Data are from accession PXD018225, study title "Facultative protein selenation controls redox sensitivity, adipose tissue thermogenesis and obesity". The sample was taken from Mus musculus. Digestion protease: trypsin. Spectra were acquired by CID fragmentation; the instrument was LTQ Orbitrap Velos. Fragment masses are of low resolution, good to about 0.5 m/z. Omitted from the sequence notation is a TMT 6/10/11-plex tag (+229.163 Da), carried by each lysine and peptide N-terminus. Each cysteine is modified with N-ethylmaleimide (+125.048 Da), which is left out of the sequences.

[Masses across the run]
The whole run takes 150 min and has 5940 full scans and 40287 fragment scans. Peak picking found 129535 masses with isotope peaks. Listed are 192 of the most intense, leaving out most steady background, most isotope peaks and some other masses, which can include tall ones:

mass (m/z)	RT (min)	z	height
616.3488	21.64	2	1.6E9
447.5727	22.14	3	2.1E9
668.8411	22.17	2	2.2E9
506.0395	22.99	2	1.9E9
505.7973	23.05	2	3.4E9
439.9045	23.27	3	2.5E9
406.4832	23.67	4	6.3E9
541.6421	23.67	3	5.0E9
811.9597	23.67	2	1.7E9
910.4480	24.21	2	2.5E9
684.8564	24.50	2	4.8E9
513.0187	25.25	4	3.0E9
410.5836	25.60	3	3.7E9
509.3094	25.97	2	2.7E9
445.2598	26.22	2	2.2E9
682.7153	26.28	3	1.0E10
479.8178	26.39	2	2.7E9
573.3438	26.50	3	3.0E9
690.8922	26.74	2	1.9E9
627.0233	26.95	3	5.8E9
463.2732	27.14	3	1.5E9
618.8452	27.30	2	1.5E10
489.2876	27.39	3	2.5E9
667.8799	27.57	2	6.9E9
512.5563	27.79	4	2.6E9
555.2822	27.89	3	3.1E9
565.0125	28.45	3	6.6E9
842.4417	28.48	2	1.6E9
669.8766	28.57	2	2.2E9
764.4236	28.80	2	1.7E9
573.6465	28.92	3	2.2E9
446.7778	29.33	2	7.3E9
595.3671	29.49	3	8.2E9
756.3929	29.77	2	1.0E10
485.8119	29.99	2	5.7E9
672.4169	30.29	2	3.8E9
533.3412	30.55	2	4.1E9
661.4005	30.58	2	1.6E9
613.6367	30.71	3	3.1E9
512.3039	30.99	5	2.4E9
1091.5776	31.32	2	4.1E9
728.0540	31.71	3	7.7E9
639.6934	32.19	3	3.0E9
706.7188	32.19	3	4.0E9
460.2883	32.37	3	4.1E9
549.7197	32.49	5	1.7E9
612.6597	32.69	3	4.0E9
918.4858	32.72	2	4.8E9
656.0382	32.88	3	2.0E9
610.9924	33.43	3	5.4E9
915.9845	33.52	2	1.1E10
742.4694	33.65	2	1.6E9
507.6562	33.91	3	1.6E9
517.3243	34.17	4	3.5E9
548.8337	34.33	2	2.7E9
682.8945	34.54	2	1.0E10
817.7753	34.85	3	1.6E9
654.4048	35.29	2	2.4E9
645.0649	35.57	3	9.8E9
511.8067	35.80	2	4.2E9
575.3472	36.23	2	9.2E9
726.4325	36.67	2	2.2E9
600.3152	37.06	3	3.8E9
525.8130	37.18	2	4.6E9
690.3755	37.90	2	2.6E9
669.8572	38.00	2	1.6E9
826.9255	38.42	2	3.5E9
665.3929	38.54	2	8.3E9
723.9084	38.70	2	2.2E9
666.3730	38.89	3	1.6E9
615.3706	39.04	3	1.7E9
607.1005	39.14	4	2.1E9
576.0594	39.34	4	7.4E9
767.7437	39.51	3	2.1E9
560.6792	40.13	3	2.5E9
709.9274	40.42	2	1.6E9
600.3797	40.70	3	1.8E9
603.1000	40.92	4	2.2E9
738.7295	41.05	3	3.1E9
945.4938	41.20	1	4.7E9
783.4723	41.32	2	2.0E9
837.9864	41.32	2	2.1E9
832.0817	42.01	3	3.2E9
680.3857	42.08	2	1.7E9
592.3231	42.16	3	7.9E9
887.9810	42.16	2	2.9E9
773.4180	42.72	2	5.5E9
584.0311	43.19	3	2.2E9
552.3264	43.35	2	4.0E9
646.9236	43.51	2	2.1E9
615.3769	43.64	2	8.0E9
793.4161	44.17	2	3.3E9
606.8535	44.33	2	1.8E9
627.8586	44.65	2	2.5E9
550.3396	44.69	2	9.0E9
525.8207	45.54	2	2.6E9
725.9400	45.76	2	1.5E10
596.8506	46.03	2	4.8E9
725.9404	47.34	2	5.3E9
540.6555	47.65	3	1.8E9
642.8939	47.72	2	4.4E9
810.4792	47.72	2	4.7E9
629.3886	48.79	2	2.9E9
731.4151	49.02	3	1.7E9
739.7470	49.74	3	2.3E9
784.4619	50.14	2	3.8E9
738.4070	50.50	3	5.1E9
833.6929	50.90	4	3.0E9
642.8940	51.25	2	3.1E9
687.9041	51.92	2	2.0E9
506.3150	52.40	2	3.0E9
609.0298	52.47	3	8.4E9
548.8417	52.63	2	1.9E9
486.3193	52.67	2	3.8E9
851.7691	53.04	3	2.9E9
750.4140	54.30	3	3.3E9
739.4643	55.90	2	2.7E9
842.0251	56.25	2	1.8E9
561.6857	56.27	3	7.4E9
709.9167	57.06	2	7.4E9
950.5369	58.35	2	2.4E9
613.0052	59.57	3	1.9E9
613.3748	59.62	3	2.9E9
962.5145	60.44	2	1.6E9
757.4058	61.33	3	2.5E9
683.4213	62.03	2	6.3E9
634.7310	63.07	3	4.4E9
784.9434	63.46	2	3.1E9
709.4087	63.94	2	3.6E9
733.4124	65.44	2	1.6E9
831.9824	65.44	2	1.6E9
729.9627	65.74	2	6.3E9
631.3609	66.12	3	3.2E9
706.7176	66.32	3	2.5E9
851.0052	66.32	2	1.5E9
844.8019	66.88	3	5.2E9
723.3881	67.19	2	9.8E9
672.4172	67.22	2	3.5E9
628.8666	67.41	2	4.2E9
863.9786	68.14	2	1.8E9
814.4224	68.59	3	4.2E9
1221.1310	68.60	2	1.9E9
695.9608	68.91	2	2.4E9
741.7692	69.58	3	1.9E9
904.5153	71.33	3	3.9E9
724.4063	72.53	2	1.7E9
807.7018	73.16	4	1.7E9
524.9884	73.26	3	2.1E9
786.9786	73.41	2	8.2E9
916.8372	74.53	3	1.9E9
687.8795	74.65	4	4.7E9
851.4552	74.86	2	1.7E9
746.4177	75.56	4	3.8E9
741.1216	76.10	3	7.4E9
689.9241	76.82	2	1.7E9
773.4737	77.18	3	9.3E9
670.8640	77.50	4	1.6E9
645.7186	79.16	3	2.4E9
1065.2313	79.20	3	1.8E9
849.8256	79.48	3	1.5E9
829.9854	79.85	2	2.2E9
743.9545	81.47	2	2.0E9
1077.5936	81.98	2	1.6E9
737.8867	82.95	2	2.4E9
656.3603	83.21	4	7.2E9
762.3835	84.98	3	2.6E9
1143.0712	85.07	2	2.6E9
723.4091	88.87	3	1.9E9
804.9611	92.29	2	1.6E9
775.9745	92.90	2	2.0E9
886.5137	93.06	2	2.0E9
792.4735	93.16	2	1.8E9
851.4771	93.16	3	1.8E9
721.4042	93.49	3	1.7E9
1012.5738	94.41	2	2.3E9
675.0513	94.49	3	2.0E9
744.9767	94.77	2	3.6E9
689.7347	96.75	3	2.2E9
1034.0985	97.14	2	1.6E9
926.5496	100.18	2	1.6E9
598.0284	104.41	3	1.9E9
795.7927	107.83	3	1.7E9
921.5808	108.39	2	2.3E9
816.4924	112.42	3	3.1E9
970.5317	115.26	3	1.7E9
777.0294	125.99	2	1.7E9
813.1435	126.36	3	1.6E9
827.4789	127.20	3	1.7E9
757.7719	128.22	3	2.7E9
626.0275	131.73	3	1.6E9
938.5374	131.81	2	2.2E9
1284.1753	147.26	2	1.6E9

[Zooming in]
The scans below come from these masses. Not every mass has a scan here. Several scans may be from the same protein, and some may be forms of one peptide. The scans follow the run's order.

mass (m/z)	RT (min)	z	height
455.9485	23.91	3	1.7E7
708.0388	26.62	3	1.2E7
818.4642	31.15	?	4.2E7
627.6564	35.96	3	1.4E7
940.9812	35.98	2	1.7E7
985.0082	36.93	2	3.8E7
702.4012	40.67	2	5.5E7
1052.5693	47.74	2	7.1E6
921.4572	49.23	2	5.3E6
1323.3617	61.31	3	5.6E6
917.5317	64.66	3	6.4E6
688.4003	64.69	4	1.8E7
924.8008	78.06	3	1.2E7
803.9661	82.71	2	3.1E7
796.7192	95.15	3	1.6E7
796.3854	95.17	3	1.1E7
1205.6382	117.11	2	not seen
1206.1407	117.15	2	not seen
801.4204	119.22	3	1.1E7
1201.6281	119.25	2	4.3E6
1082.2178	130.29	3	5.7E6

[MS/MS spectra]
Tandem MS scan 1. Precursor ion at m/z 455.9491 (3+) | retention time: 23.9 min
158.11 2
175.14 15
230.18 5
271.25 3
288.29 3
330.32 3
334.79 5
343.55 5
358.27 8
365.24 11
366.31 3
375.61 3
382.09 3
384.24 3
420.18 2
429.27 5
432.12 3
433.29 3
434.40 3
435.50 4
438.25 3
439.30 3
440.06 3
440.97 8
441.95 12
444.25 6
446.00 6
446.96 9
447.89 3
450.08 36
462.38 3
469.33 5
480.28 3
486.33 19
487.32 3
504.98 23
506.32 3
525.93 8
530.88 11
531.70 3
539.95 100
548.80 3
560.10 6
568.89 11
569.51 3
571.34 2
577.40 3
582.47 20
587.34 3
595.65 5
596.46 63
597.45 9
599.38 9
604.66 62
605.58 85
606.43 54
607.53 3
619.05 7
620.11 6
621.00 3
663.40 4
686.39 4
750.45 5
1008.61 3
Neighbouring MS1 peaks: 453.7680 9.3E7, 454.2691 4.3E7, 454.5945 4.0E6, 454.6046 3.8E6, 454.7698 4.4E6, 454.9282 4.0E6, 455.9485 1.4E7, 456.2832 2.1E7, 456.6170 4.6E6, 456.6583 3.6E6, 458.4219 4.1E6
What each peak is: no assignments
Putative IDs: no peptide assigned

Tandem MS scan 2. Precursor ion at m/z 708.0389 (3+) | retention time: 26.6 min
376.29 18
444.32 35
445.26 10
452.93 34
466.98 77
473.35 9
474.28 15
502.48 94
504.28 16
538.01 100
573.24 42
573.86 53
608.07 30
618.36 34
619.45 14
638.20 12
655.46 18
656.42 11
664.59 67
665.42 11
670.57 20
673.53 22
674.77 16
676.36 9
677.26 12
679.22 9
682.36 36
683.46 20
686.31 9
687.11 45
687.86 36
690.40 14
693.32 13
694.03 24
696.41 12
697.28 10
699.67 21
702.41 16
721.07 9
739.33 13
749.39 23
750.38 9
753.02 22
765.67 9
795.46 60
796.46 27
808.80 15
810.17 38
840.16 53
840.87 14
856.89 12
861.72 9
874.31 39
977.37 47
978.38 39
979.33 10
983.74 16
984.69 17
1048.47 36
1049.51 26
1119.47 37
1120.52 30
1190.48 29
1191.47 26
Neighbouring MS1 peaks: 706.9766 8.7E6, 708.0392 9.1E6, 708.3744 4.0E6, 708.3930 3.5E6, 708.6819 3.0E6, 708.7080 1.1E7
What each peak is:
  376.29 y1
  504.28 y2
  618.36 y3
  749.39 y4
  977.37 y5
  1048.47 y6
  1119.47 y7
  1190.48 y8
  664.59 y9^2
  721.07 y10^2
  840.16 y12^2
  444.32 b2
  682.36 b4
  795.46 b5
  466.98 b6^2
  538.01 b8^2
  573.24 b9^2
  753.02 b11^2
  810.17 b12^2
  874.31 b13^2
  502.48 b7^2 or b11^3
  445.26 b2 13C
  619.45 y3 13C
  683.46 b4 13C
  750.38 y4 13C
  796.46 b5 13C
  1049.51 y6 13C
  1120.52 y7 13C
  1191.47 y8 13C
Putative IDs:
  VDTHIHAAACMNQK: very high, 99%
From: AMP deaminase 3 (Ampd3, O08739) (or a close relative)

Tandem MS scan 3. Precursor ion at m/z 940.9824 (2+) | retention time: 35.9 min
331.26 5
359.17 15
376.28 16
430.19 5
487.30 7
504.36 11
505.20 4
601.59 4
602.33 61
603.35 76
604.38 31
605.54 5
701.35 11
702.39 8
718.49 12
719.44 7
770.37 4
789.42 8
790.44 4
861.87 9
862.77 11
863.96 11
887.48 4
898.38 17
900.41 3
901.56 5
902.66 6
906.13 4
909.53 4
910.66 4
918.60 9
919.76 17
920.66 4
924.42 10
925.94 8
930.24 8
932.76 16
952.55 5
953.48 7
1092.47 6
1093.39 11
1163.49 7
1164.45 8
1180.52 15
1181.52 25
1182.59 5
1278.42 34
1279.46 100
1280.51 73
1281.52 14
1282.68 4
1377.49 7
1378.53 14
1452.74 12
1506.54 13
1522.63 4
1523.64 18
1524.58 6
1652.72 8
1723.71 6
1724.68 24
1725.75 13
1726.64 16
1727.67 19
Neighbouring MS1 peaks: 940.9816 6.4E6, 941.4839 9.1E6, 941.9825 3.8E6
What each peak is:
  376.28 y1
  504.36 y2
  603.35 y3
  718.49 y4
  789.42 y5
  952.55 y6
  1180.52 y7
  1279.46 y8
  1522.63 y11
  359.17 b1
  430.19 b2
  602.33 b4
  701.35 b5
  1092.47 b7
  1278.42 b9
  1377.49 b10
  331.26 a1
  932.76 precursor-17^2
  505.20 y2 13C
  604.38 y3 13C
  719.44 y4 13C
  790.44 y5 13C
  1280.51 y8 13C
Putative IDs:
  EAGDVCYADVQK: very high, 99%
From: Serine/arginine-rich splicing factor 9 (Srsf9, Q9D0B0)

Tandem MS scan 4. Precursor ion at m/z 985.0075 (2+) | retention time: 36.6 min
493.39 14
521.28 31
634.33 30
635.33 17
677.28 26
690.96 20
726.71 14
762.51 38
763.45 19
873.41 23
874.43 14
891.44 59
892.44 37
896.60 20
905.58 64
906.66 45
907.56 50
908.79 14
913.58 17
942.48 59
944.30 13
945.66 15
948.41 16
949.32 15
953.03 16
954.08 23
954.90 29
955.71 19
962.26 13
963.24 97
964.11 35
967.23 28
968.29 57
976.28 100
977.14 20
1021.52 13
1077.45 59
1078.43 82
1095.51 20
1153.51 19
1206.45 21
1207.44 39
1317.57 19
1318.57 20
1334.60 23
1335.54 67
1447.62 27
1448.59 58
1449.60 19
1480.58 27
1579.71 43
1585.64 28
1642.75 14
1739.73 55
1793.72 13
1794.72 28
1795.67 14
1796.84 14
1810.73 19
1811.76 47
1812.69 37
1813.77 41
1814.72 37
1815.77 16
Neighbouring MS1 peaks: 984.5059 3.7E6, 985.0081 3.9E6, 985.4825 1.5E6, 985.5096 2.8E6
What each peak is:
  1077.45 y9
  1206.45 y10
  1334.60 y11
  1447.62 y12
  521.28 b3
  634.33 b4
  762.51 b5
  891.44 b6
  948.41 b7
  1095.51 b8
  690.96 b10^2
  1793.72 b14
  1317.57 y11-17
  493.39 a3
  873.41 y7 or b6-18
  976.28 precursor-17^2
  763.45 b5 13C
  892.44 b6 13C
  1318.57 y11-17 13C
Putative IDs:
  PGHLQEGFGCVVTNR with an M+1 precursor: low, 55%
  PGHLQEGFGCVVTN[+0.9840]R: low, 40%
Either deamidation, or the instrument picked a heavier isotope.
From: SERPINE1 mRNA-binding protein 1 (Serbp1, Q9CY58)

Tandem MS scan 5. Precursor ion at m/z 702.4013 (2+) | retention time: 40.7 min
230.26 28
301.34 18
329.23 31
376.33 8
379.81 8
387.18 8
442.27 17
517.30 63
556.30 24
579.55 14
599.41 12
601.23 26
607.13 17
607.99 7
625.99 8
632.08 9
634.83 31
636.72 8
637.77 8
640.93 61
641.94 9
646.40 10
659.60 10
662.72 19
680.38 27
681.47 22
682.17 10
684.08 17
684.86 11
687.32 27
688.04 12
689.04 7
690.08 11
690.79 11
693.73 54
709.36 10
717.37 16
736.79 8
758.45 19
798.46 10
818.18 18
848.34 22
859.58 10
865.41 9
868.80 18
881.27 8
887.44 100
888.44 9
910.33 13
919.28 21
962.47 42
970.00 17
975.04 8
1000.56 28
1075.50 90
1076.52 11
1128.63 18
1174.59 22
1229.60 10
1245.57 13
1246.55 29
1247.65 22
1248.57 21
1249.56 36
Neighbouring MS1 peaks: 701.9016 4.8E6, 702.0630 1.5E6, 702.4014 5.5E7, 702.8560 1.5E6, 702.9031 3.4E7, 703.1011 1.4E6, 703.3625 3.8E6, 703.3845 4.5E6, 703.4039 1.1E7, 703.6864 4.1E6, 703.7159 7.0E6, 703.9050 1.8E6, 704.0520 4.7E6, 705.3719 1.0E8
What each peak is:
  517.30 y4
  646.40 y5
  717.37 y6
  848.34 y7
  962.47 y8
  1075.50 y9
  329.23 b1
  442.27 b2
  556.30 b3
  687.32 b4
  758.45 b5
  887.44 b6
  1000.56 b7
  1128.63 b8
  1229.60 b9
  387.18 y3-17
  693.73 precursor-18^2
  888.44 b6 13C
  1076.52 y9 13C
Putative IDs:
  VLNMAEIQTR: very high, 99%
From: Patatin-like phospholipase domain-containing protein 7 (Pnpla7, A2AJ88)

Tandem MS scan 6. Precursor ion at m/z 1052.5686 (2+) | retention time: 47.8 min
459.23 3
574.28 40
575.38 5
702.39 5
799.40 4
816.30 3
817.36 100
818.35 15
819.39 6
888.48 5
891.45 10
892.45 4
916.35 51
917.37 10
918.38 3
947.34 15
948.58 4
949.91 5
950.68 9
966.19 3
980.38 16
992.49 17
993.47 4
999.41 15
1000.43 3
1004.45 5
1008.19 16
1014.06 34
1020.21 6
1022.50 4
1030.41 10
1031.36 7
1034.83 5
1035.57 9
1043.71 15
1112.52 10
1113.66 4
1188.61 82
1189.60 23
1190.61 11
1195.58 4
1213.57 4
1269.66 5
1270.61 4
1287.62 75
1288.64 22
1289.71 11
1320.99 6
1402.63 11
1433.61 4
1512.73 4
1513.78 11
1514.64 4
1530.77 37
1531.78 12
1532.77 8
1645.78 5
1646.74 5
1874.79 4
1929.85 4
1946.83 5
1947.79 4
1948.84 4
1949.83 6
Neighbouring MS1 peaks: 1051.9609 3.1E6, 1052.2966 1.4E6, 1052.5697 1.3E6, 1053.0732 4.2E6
What each peak is:
  891.45 y8
  992.49 y9
  1188.61 y11
  1287.62 y12
  1402.63 y13
  1530.77 y14
  1645.78 y15
  459.23 b2
  574.28 b3
  702.39 b4
  817.36 b5
  916.35 b6
  1112.52 b8
  1213.57 b9
  1433.61 b11
  1929.85 b16
  1269.66 y12-18
  1512.73 y14-18
  1513.78 y14-17
  799.40 b5-18
  1195.58 b9-18
  888.48 a6
  1043.71 precursor-18^2
  575.38 b3 13C
  818.35 b5 13C
  892.45 y8 13C
  917.37 b6 13C
  993.47 y9 13C
  1113.66 b8 13C
  1189.60 y11 13C
  1288.64 y12 13C
  1514.64 y14-17 13C
  1531.78 y14 13C
  1646.74 y15 13C
Putative IDs:
  TQDQDVPVTGYGQVVLR: very high, 99%
From: Sickle tail protein (Skt, A2AQ25)

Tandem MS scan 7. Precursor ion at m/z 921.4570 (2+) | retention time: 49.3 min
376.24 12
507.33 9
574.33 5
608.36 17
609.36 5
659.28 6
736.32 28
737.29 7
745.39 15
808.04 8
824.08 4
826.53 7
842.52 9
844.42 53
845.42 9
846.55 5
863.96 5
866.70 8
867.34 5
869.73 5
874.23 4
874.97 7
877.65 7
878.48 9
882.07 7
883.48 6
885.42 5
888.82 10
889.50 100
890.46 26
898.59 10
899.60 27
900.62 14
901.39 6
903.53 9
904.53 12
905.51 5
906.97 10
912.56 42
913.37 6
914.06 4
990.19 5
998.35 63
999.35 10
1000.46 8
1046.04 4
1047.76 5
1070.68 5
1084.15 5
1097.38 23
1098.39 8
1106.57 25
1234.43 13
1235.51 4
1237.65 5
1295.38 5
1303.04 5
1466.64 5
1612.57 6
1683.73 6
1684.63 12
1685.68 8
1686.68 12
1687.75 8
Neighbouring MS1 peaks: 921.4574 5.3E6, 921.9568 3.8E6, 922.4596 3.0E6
What each peak is:
  376.24 y1
  507.33 y2
  608.36 y3
  745.39 y4
  844.42 y5
  1106.57 y7
  736.32 b3
  883.48 b4
  998.35 b5
  1097.38 b6
  1234.43 b7
  1466.64 b9
  826.53 y5-18
  912.56 precursor-18^2
  609.36 y3 13C
  737.29 b3 13C
  845.42 y5 13C
  999.35 b5 13C
  1098.39 b6 13C
  1235.51 b7 13C
Putative IDs:
  CYDFDVHTMK: very high, 99%
From: Cell division cycle protein 16 homolog (Cdc16, Q8R349)

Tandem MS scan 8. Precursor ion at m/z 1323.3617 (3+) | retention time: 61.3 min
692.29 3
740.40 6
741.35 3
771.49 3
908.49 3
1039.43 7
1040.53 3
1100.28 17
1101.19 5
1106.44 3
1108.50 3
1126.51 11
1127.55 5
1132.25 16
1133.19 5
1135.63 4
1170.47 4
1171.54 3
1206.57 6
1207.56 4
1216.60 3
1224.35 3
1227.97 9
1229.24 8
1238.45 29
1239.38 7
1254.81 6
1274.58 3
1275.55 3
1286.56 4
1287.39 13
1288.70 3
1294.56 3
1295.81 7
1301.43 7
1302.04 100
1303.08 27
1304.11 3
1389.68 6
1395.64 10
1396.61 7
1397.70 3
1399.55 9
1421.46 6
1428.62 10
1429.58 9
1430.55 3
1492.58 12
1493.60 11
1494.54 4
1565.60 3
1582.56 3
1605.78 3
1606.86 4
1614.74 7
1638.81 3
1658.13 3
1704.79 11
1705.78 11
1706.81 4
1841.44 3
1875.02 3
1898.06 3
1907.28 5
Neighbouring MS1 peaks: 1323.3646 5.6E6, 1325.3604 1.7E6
What each peak is:
  692.29 y5
  1170.47 y9
  1492.58 y13
  1132.25 y19^2
  1227.97 y34^3
  740.40 b6
  908.49 b8
  1039.43 b9
  1126.51 b10
  1294.56 b12
  1395.64 b13
  1605.78 b15
  1704.79 b16
  1399.55 b26^2
  1108.50 b10-18
  1229.24 b22-18^2 or y21-18^2
  1238.45 y21^2 or b22^2
  741.35 b6 13C
  1040.53 b9 13C
  1127.55 b10 13C
  1171.54 y9 13C
  1396.61 b13 13C
  1493.60 y13 13C
  1705.78 b16 13C
Putative IDs:
  GPPTASPAMSPATPLVPGATSKPGPAPYAM[+15.9949]PEYQR with an M+1 precursor: very low, 30%
  GPPTASPAMSPATPLVPGATSKP[+15.9949]GPAPYAMPEYQR with an M+1 precursor: very low, 30%
  GPPTASPAMSPATPLVP[+15.9949]GATSKPGPAPYAMPEYQR with an M+1 precursor: very low, 15%
  GPPTASPAMSPATPLVPGATSKPGPAP[+15.9949]YAMPEYQR with an M+1 precursor: very low, 10%
Same sequence; the site is what is uncertain.
From: AMP deaminase 3 (Ampd3, O08739)

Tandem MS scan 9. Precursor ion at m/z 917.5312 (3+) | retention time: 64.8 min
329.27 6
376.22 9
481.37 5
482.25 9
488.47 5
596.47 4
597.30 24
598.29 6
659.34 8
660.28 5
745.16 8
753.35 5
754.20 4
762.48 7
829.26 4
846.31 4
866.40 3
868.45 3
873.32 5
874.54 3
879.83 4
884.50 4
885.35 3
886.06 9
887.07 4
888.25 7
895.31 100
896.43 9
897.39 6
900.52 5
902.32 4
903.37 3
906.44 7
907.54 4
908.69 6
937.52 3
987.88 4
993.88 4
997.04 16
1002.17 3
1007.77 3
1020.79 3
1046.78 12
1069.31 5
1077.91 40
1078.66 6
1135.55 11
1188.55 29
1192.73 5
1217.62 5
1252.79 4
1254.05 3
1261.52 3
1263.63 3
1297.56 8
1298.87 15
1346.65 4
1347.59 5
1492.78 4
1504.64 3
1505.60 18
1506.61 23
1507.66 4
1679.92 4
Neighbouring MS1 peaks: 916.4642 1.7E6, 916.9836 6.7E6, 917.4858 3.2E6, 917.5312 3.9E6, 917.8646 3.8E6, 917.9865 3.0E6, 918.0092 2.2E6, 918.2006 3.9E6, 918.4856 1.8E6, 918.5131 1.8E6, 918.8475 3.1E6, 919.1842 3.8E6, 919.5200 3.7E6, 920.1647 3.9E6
What each peak is:
  376.22 y1
  659.34 y4
  1217.62 y7
  745.16 y10^2
  993.88 y15^2
  1077.91 y17^2
  1135.55 y18^2
  1192.73 y19^2
  482.25 b2
  597.30 b3
  596.47 b9^2
  1046.78 b16^2
  1188.55 b19^2
  598.29 b3 13C
Putative IDs:
  HDDPALTLVAGLTSNKPADK: very high, 99%
From: Pyridoxal-dependent decarboxylase domain-containing protein 1 (Pdxdc1, Q99K01)

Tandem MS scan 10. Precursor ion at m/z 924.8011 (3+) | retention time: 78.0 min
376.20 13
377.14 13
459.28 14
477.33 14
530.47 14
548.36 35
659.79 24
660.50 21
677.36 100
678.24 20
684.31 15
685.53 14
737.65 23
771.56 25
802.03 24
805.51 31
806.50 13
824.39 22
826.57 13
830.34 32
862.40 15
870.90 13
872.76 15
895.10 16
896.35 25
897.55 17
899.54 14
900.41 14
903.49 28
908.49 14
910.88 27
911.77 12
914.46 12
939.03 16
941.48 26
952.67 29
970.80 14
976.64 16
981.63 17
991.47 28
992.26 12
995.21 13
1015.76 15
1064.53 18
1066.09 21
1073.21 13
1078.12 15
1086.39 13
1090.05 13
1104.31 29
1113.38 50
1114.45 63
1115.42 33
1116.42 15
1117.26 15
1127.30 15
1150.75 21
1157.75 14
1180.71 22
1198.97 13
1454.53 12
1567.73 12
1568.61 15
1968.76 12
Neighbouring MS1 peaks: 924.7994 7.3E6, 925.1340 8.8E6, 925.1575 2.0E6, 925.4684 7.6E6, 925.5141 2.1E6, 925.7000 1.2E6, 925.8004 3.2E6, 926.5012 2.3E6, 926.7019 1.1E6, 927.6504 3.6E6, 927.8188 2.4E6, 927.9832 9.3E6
What each peak is: no assignments
Putative IDs: no peptide assigned

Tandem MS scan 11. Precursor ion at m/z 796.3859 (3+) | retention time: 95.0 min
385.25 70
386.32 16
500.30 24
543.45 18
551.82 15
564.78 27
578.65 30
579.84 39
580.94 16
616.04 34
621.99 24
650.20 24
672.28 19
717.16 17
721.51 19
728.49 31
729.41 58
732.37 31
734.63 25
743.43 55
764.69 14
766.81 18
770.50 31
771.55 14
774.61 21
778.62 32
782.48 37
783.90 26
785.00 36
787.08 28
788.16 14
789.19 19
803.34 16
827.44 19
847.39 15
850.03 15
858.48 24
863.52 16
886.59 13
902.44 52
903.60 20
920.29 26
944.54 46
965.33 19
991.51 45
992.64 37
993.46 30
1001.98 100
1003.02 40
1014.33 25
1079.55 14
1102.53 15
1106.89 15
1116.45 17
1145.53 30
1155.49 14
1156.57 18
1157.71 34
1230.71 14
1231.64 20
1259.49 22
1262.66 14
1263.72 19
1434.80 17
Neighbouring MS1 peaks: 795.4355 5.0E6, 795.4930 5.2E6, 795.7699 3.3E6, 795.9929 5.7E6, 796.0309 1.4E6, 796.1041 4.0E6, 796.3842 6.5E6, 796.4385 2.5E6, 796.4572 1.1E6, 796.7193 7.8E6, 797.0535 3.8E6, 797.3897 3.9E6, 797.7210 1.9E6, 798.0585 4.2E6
What each peak is:
  385.25 y3
  500.30 y4
  672.28 y6
  803.34 y7
  902.44 y8
  1145.53 y10
  1259.49 y11
  991.51 b6
  650.20 b9^2
  743.43 b10^2
  858.48 b12^2
  944.54 b14^2
  1001.98 b15^2
  1106.89 b17^2
  847.39 y15-18^2
  783.90 b11-18^2
  734.63 y13^2 or b10-18^2
  386.32 y3 13C
  903.60 y8 13C
Putative IDs:
  ACFLMAHNGWVMGDDPLR: very high, 99%
From: Glycogen debranching enzyme (Agl, F8VPN4)

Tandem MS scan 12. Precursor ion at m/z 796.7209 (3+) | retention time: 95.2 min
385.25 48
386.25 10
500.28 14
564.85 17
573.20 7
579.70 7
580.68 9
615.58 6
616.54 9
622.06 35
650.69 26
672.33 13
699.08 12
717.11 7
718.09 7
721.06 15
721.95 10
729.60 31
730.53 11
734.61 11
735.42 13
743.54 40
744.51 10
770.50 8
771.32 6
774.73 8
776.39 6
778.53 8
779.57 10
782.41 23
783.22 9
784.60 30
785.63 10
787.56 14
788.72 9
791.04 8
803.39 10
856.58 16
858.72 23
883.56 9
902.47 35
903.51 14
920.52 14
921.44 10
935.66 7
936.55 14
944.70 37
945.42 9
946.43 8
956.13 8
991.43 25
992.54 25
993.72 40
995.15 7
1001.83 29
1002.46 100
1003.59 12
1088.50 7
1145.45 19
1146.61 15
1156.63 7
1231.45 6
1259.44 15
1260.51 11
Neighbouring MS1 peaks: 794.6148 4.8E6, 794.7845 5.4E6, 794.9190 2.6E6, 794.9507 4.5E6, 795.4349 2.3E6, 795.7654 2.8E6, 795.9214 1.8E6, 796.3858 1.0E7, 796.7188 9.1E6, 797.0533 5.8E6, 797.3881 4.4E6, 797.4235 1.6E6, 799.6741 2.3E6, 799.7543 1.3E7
What each peak is:
  385.25 y3
  500.28 y4
  672.33 y6
  803.39 y7
  902.47 y8
  1088.50 y9
  1145.45 y10
  573.20 y10^2
  1259.44 y11
  699.08 y12^2
  856.58 y15^2
  920.52 b5
  991.43 b6
  622.06 b8^2
  650.69 b9^2
  743.54 b10^2
  858.72 b12^2
  944.70 b14^2
  1001.83 b15^2
  734.61 y13^2 or b10-18^2
  386.25 y3 13C
  903.51 y8 13C
  921.44 b5 13C
  1146.61 y10 13C
  1260.51 y11 13C
Putative IDs:
  ACFLMAHNGWVMGDDPLR with an M+1 precursor: high, 90%
  ACFLMAHN[+0.9840]GWVMGDDPLR: very low, 5%
Either deamidation, or the instrument picked a heavier isotope.
From: Glycogen debranching enzyme (Agl, F8VPN4)

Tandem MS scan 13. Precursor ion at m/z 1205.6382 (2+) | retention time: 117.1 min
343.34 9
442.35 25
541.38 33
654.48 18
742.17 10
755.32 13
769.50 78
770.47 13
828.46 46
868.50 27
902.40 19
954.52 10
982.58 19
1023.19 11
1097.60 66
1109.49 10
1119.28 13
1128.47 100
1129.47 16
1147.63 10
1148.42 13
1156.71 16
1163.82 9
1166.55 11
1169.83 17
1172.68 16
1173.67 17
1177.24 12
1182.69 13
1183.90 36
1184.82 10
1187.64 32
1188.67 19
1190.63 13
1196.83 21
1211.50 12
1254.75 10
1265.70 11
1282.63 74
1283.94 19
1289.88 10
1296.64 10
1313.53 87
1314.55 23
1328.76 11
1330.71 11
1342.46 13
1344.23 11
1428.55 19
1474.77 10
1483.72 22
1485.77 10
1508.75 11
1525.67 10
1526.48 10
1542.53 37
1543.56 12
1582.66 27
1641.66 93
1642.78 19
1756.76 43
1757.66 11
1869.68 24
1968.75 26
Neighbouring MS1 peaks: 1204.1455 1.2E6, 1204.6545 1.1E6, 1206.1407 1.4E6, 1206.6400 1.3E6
What each peak is:
  755.32 y6
  902.40 y7
  1128.47 y9
  1313.53 y11
  1428.55 y12
  1542.53 y13
  1641.66 y14
  1756.76 y15
  1869.68 y16
  1968.75 y17
  442.35 b2
  541.38 b3
  654.48 b4
  769.50 b5
  868.50 b6
  982.58 b7
  1097.60 b8
  1211.50 b9
  1282.63 b10
  1508.75 b12
  1525.67 y13-17
  1265.70 b10-17
  954.52 a7
  1196.83 precursor-18^2
  770.47 b5 13C
  1129.47 y9 13C
  1314.55 y11 13C
  1526.48 y13-17 13C
  1543.56 y13 13C
  1642.78 y14 13C
  1757.66 y15 13C
Putative IDs:
  IVVLDVNDNAPEFAQAFYR: very high, 99%
From: Protocadherin beta 22 (Pcdhb22, Q91XZ8)

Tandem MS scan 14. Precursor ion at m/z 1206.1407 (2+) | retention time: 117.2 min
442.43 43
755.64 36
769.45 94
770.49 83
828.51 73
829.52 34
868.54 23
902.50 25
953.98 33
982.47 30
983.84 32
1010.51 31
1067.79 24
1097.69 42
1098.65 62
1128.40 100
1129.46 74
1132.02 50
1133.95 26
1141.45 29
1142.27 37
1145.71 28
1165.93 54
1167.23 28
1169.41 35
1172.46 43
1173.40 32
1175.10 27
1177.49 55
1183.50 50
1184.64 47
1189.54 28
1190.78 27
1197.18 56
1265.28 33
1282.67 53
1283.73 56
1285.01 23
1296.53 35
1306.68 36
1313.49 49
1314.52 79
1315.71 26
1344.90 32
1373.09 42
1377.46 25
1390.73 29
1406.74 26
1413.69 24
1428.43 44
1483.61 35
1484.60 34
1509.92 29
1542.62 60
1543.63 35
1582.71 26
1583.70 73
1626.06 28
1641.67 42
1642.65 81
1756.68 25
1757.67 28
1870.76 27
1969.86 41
What each peak is:
  902.50 y7
  1128.40 y9
  1313.49 y11
  1428.43 y12
  1542.62 y13
  1641.67 y14
  1756.68 y15
  442.43 b2
  769.45 b5
  868.54 b6
  982.47 b7
  1097.69 b8
  1282.67 b10
  1129.46 y9 13C
  1543.63 y13 13C
  1757.67 y15 13C
Putative IDs:
  IVVLDVNDNAPEFAQAFYR with an M+1 precursor: moderate, 70%
  IVVLDVN[+0.9840]DNAPEFAQAFYR: very low, 25%
Either deamidation, or the instrument picked a heavier isotope.
From: Protocadherin beta 22 (Pcdhb22, Q91XZ8)

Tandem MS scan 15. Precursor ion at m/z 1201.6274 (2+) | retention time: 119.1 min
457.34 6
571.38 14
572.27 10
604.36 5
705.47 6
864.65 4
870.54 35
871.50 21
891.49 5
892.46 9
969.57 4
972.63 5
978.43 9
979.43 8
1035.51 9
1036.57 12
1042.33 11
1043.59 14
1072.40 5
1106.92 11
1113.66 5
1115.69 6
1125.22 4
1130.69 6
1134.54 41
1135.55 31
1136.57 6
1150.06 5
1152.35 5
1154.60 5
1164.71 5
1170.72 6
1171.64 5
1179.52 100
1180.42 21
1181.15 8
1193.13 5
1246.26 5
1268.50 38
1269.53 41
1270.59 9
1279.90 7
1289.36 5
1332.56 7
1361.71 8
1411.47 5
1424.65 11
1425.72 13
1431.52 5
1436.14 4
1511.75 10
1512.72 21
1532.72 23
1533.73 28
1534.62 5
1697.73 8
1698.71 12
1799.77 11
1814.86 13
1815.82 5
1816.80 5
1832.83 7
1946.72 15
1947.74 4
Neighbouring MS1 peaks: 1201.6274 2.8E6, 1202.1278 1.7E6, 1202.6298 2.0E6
What each peak is:
  571.38 y4
  870.54 y7
  1042.33 y9
  1268.50 y11
  1424.65 y13
  1511.75 y14
  1697.73 y15
  457.34 b2
  604.36 b3
  705.47 b4
  891.49 b5
  978.43 b6
  1035.51 b7
  1134.54 b8
  1532.72 b12
  1154.60 y10-17
  1814.86 b15-17
  871.50 y7 13C
  1135.55 b8 13C
  1533.73 b12 13C
  1815.82 b15-17 13C
Putative IDs:
  QVFTWSGVPEGDGLEWPIR: very high, 99%
From: Palmitoyltransferase ZDHHC6 (Zdhhc6, Q9CPV7)

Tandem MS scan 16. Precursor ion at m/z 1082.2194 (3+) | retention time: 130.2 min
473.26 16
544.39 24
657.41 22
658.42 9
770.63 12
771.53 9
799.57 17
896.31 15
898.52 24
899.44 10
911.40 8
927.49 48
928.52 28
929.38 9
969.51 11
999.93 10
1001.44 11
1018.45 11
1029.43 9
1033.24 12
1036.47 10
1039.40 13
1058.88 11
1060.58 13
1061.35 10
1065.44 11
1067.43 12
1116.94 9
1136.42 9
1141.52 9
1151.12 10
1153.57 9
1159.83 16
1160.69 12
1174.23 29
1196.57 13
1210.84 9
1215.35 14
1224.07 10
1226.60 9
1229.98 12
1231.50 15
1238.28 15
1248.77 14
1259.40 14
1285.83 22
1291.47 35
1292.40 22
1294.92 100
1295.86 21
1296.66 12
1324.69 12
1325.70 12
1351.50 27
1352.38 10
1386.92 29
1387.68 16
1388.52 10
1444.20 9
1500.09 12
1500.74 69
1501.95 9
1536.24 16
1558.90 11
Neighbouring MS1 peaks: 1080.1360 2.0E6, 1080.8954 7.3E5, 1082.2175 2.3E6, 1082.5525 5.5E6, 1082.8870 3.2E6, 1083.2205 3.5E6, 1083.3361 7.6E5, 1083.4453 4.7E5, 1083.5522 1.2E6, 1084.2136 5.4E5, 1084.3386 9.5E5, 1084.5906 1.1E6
What each peak is:
  473.26 y4
  544.39 y5
  657.41 y6
  898.52 y8
  969.51 y9
  1226.60 y11
  1018.45 y17^2
  1159.83 y20^2
  799.57 b5
  927.49 b6
  1324.69 b10
  1558.90 b12
  1174.23 b18^2
  1238.28 b19^2
  1294.92 b20^2
  1351.50 b21^2
  1386.92 b22^2
  1536.24 b25^2
  1065.44 b16-18^2
  1285.83 b20-18^2
  658.42 y6 13C
  899.44 y8 13C
  928.52 b6 13C
  1325.70 b10 13C
Putative IDs:
  LLTLEQPQGDSM[+15.9949]MTCEQAQLLANLAR: low, 45%
  LLTLEQPQGDSMM[+15.9949]TCEQAQLLANLAR: low, 45%
Same sequence; the site is what is uncertain.
From: Catechol O-methyltransferase domain-containing protein 1 (Comtd1, Q8BIG7)

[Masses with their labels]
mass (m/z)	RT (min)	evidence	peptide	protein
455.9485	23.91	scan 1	no label	-
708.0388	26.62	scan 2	VDTHIHAAACMNQK	Ampd3 (or a close relative)
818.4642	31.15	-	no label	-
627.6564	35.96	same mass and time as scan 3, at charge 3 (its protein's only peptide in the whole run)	EAGDVCYADVQK	Srsf9 (rests on one peptide)
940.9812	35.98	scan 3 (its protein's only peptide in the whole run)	EAGDVCYADVQK	Srsf9 (rests on one peptide)
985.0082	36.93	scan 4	PGHLQEGFGCVVTNR with an M+1 precursor (uncertain)	Serbp1
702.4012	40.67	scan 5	VLNMAEIQTR	Pnpla7
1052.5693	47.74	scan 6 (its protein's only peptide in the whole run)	TQDQDVPVTGYGQVVLR	Skt (rests on one peptide)
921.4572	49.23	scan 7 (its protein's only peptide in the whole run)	CYDFDVHTMK	Cdc16 (rests on one peptide)
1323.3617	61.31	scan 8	GPPTASPAMSPATPLVPGATSKPGPAPYAM[+15.9949]PEYQR with an M+1 precursor (site uncertain)	Ampd3
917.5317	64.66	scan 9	HDDPALTLVAGLTSNKPADK	Pdxdc1
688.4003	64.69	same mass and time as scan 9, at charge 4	HDDPALTLVAGLTSNKPADK	Pdxdc1
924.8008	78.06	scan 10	no label	-
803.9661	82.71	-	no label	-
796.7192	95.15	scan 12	ACFLMAHNGWVMGDDPLR with an M+1 precursor	Agl
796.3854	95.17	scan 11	ACFLMAHNGWVMGDDPLR	Agl
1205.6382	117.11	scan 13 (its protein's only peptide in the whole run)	IVVLDVNDNAPEFAQAFYR	Pcdhb22 (rests on one peptide)
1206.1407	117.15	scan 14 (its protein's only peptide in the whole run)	IVVLDVNDNAPEFAQAFYR with an M+1 precursor (uncertain)	Pcdhb22 (rests on one peptide)
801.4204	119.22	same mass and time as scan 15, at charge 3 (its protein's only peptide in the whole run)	QVFTWSGVPEGDGLEWPIR	Zdhhc6 (rests on one peptide)
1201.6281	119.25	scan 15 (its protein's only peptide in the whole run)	QVFTWSGVPEGDGLEWPIR	Zdhhc6 (rests on one peptide)
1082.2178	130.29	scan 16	LLTLEQPQGDSM[+15.9949]MTCEQAQLLANLAR (site uncertain)	Comtd1

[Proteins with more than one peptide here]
- Scans 2 and 8: 2 peptides of AMP deaminase 3 (Ampd3, O08739). These scans cover residues 98-132 and 313-326 of its 766 residues. 1 of the peptides could also come from a close relative.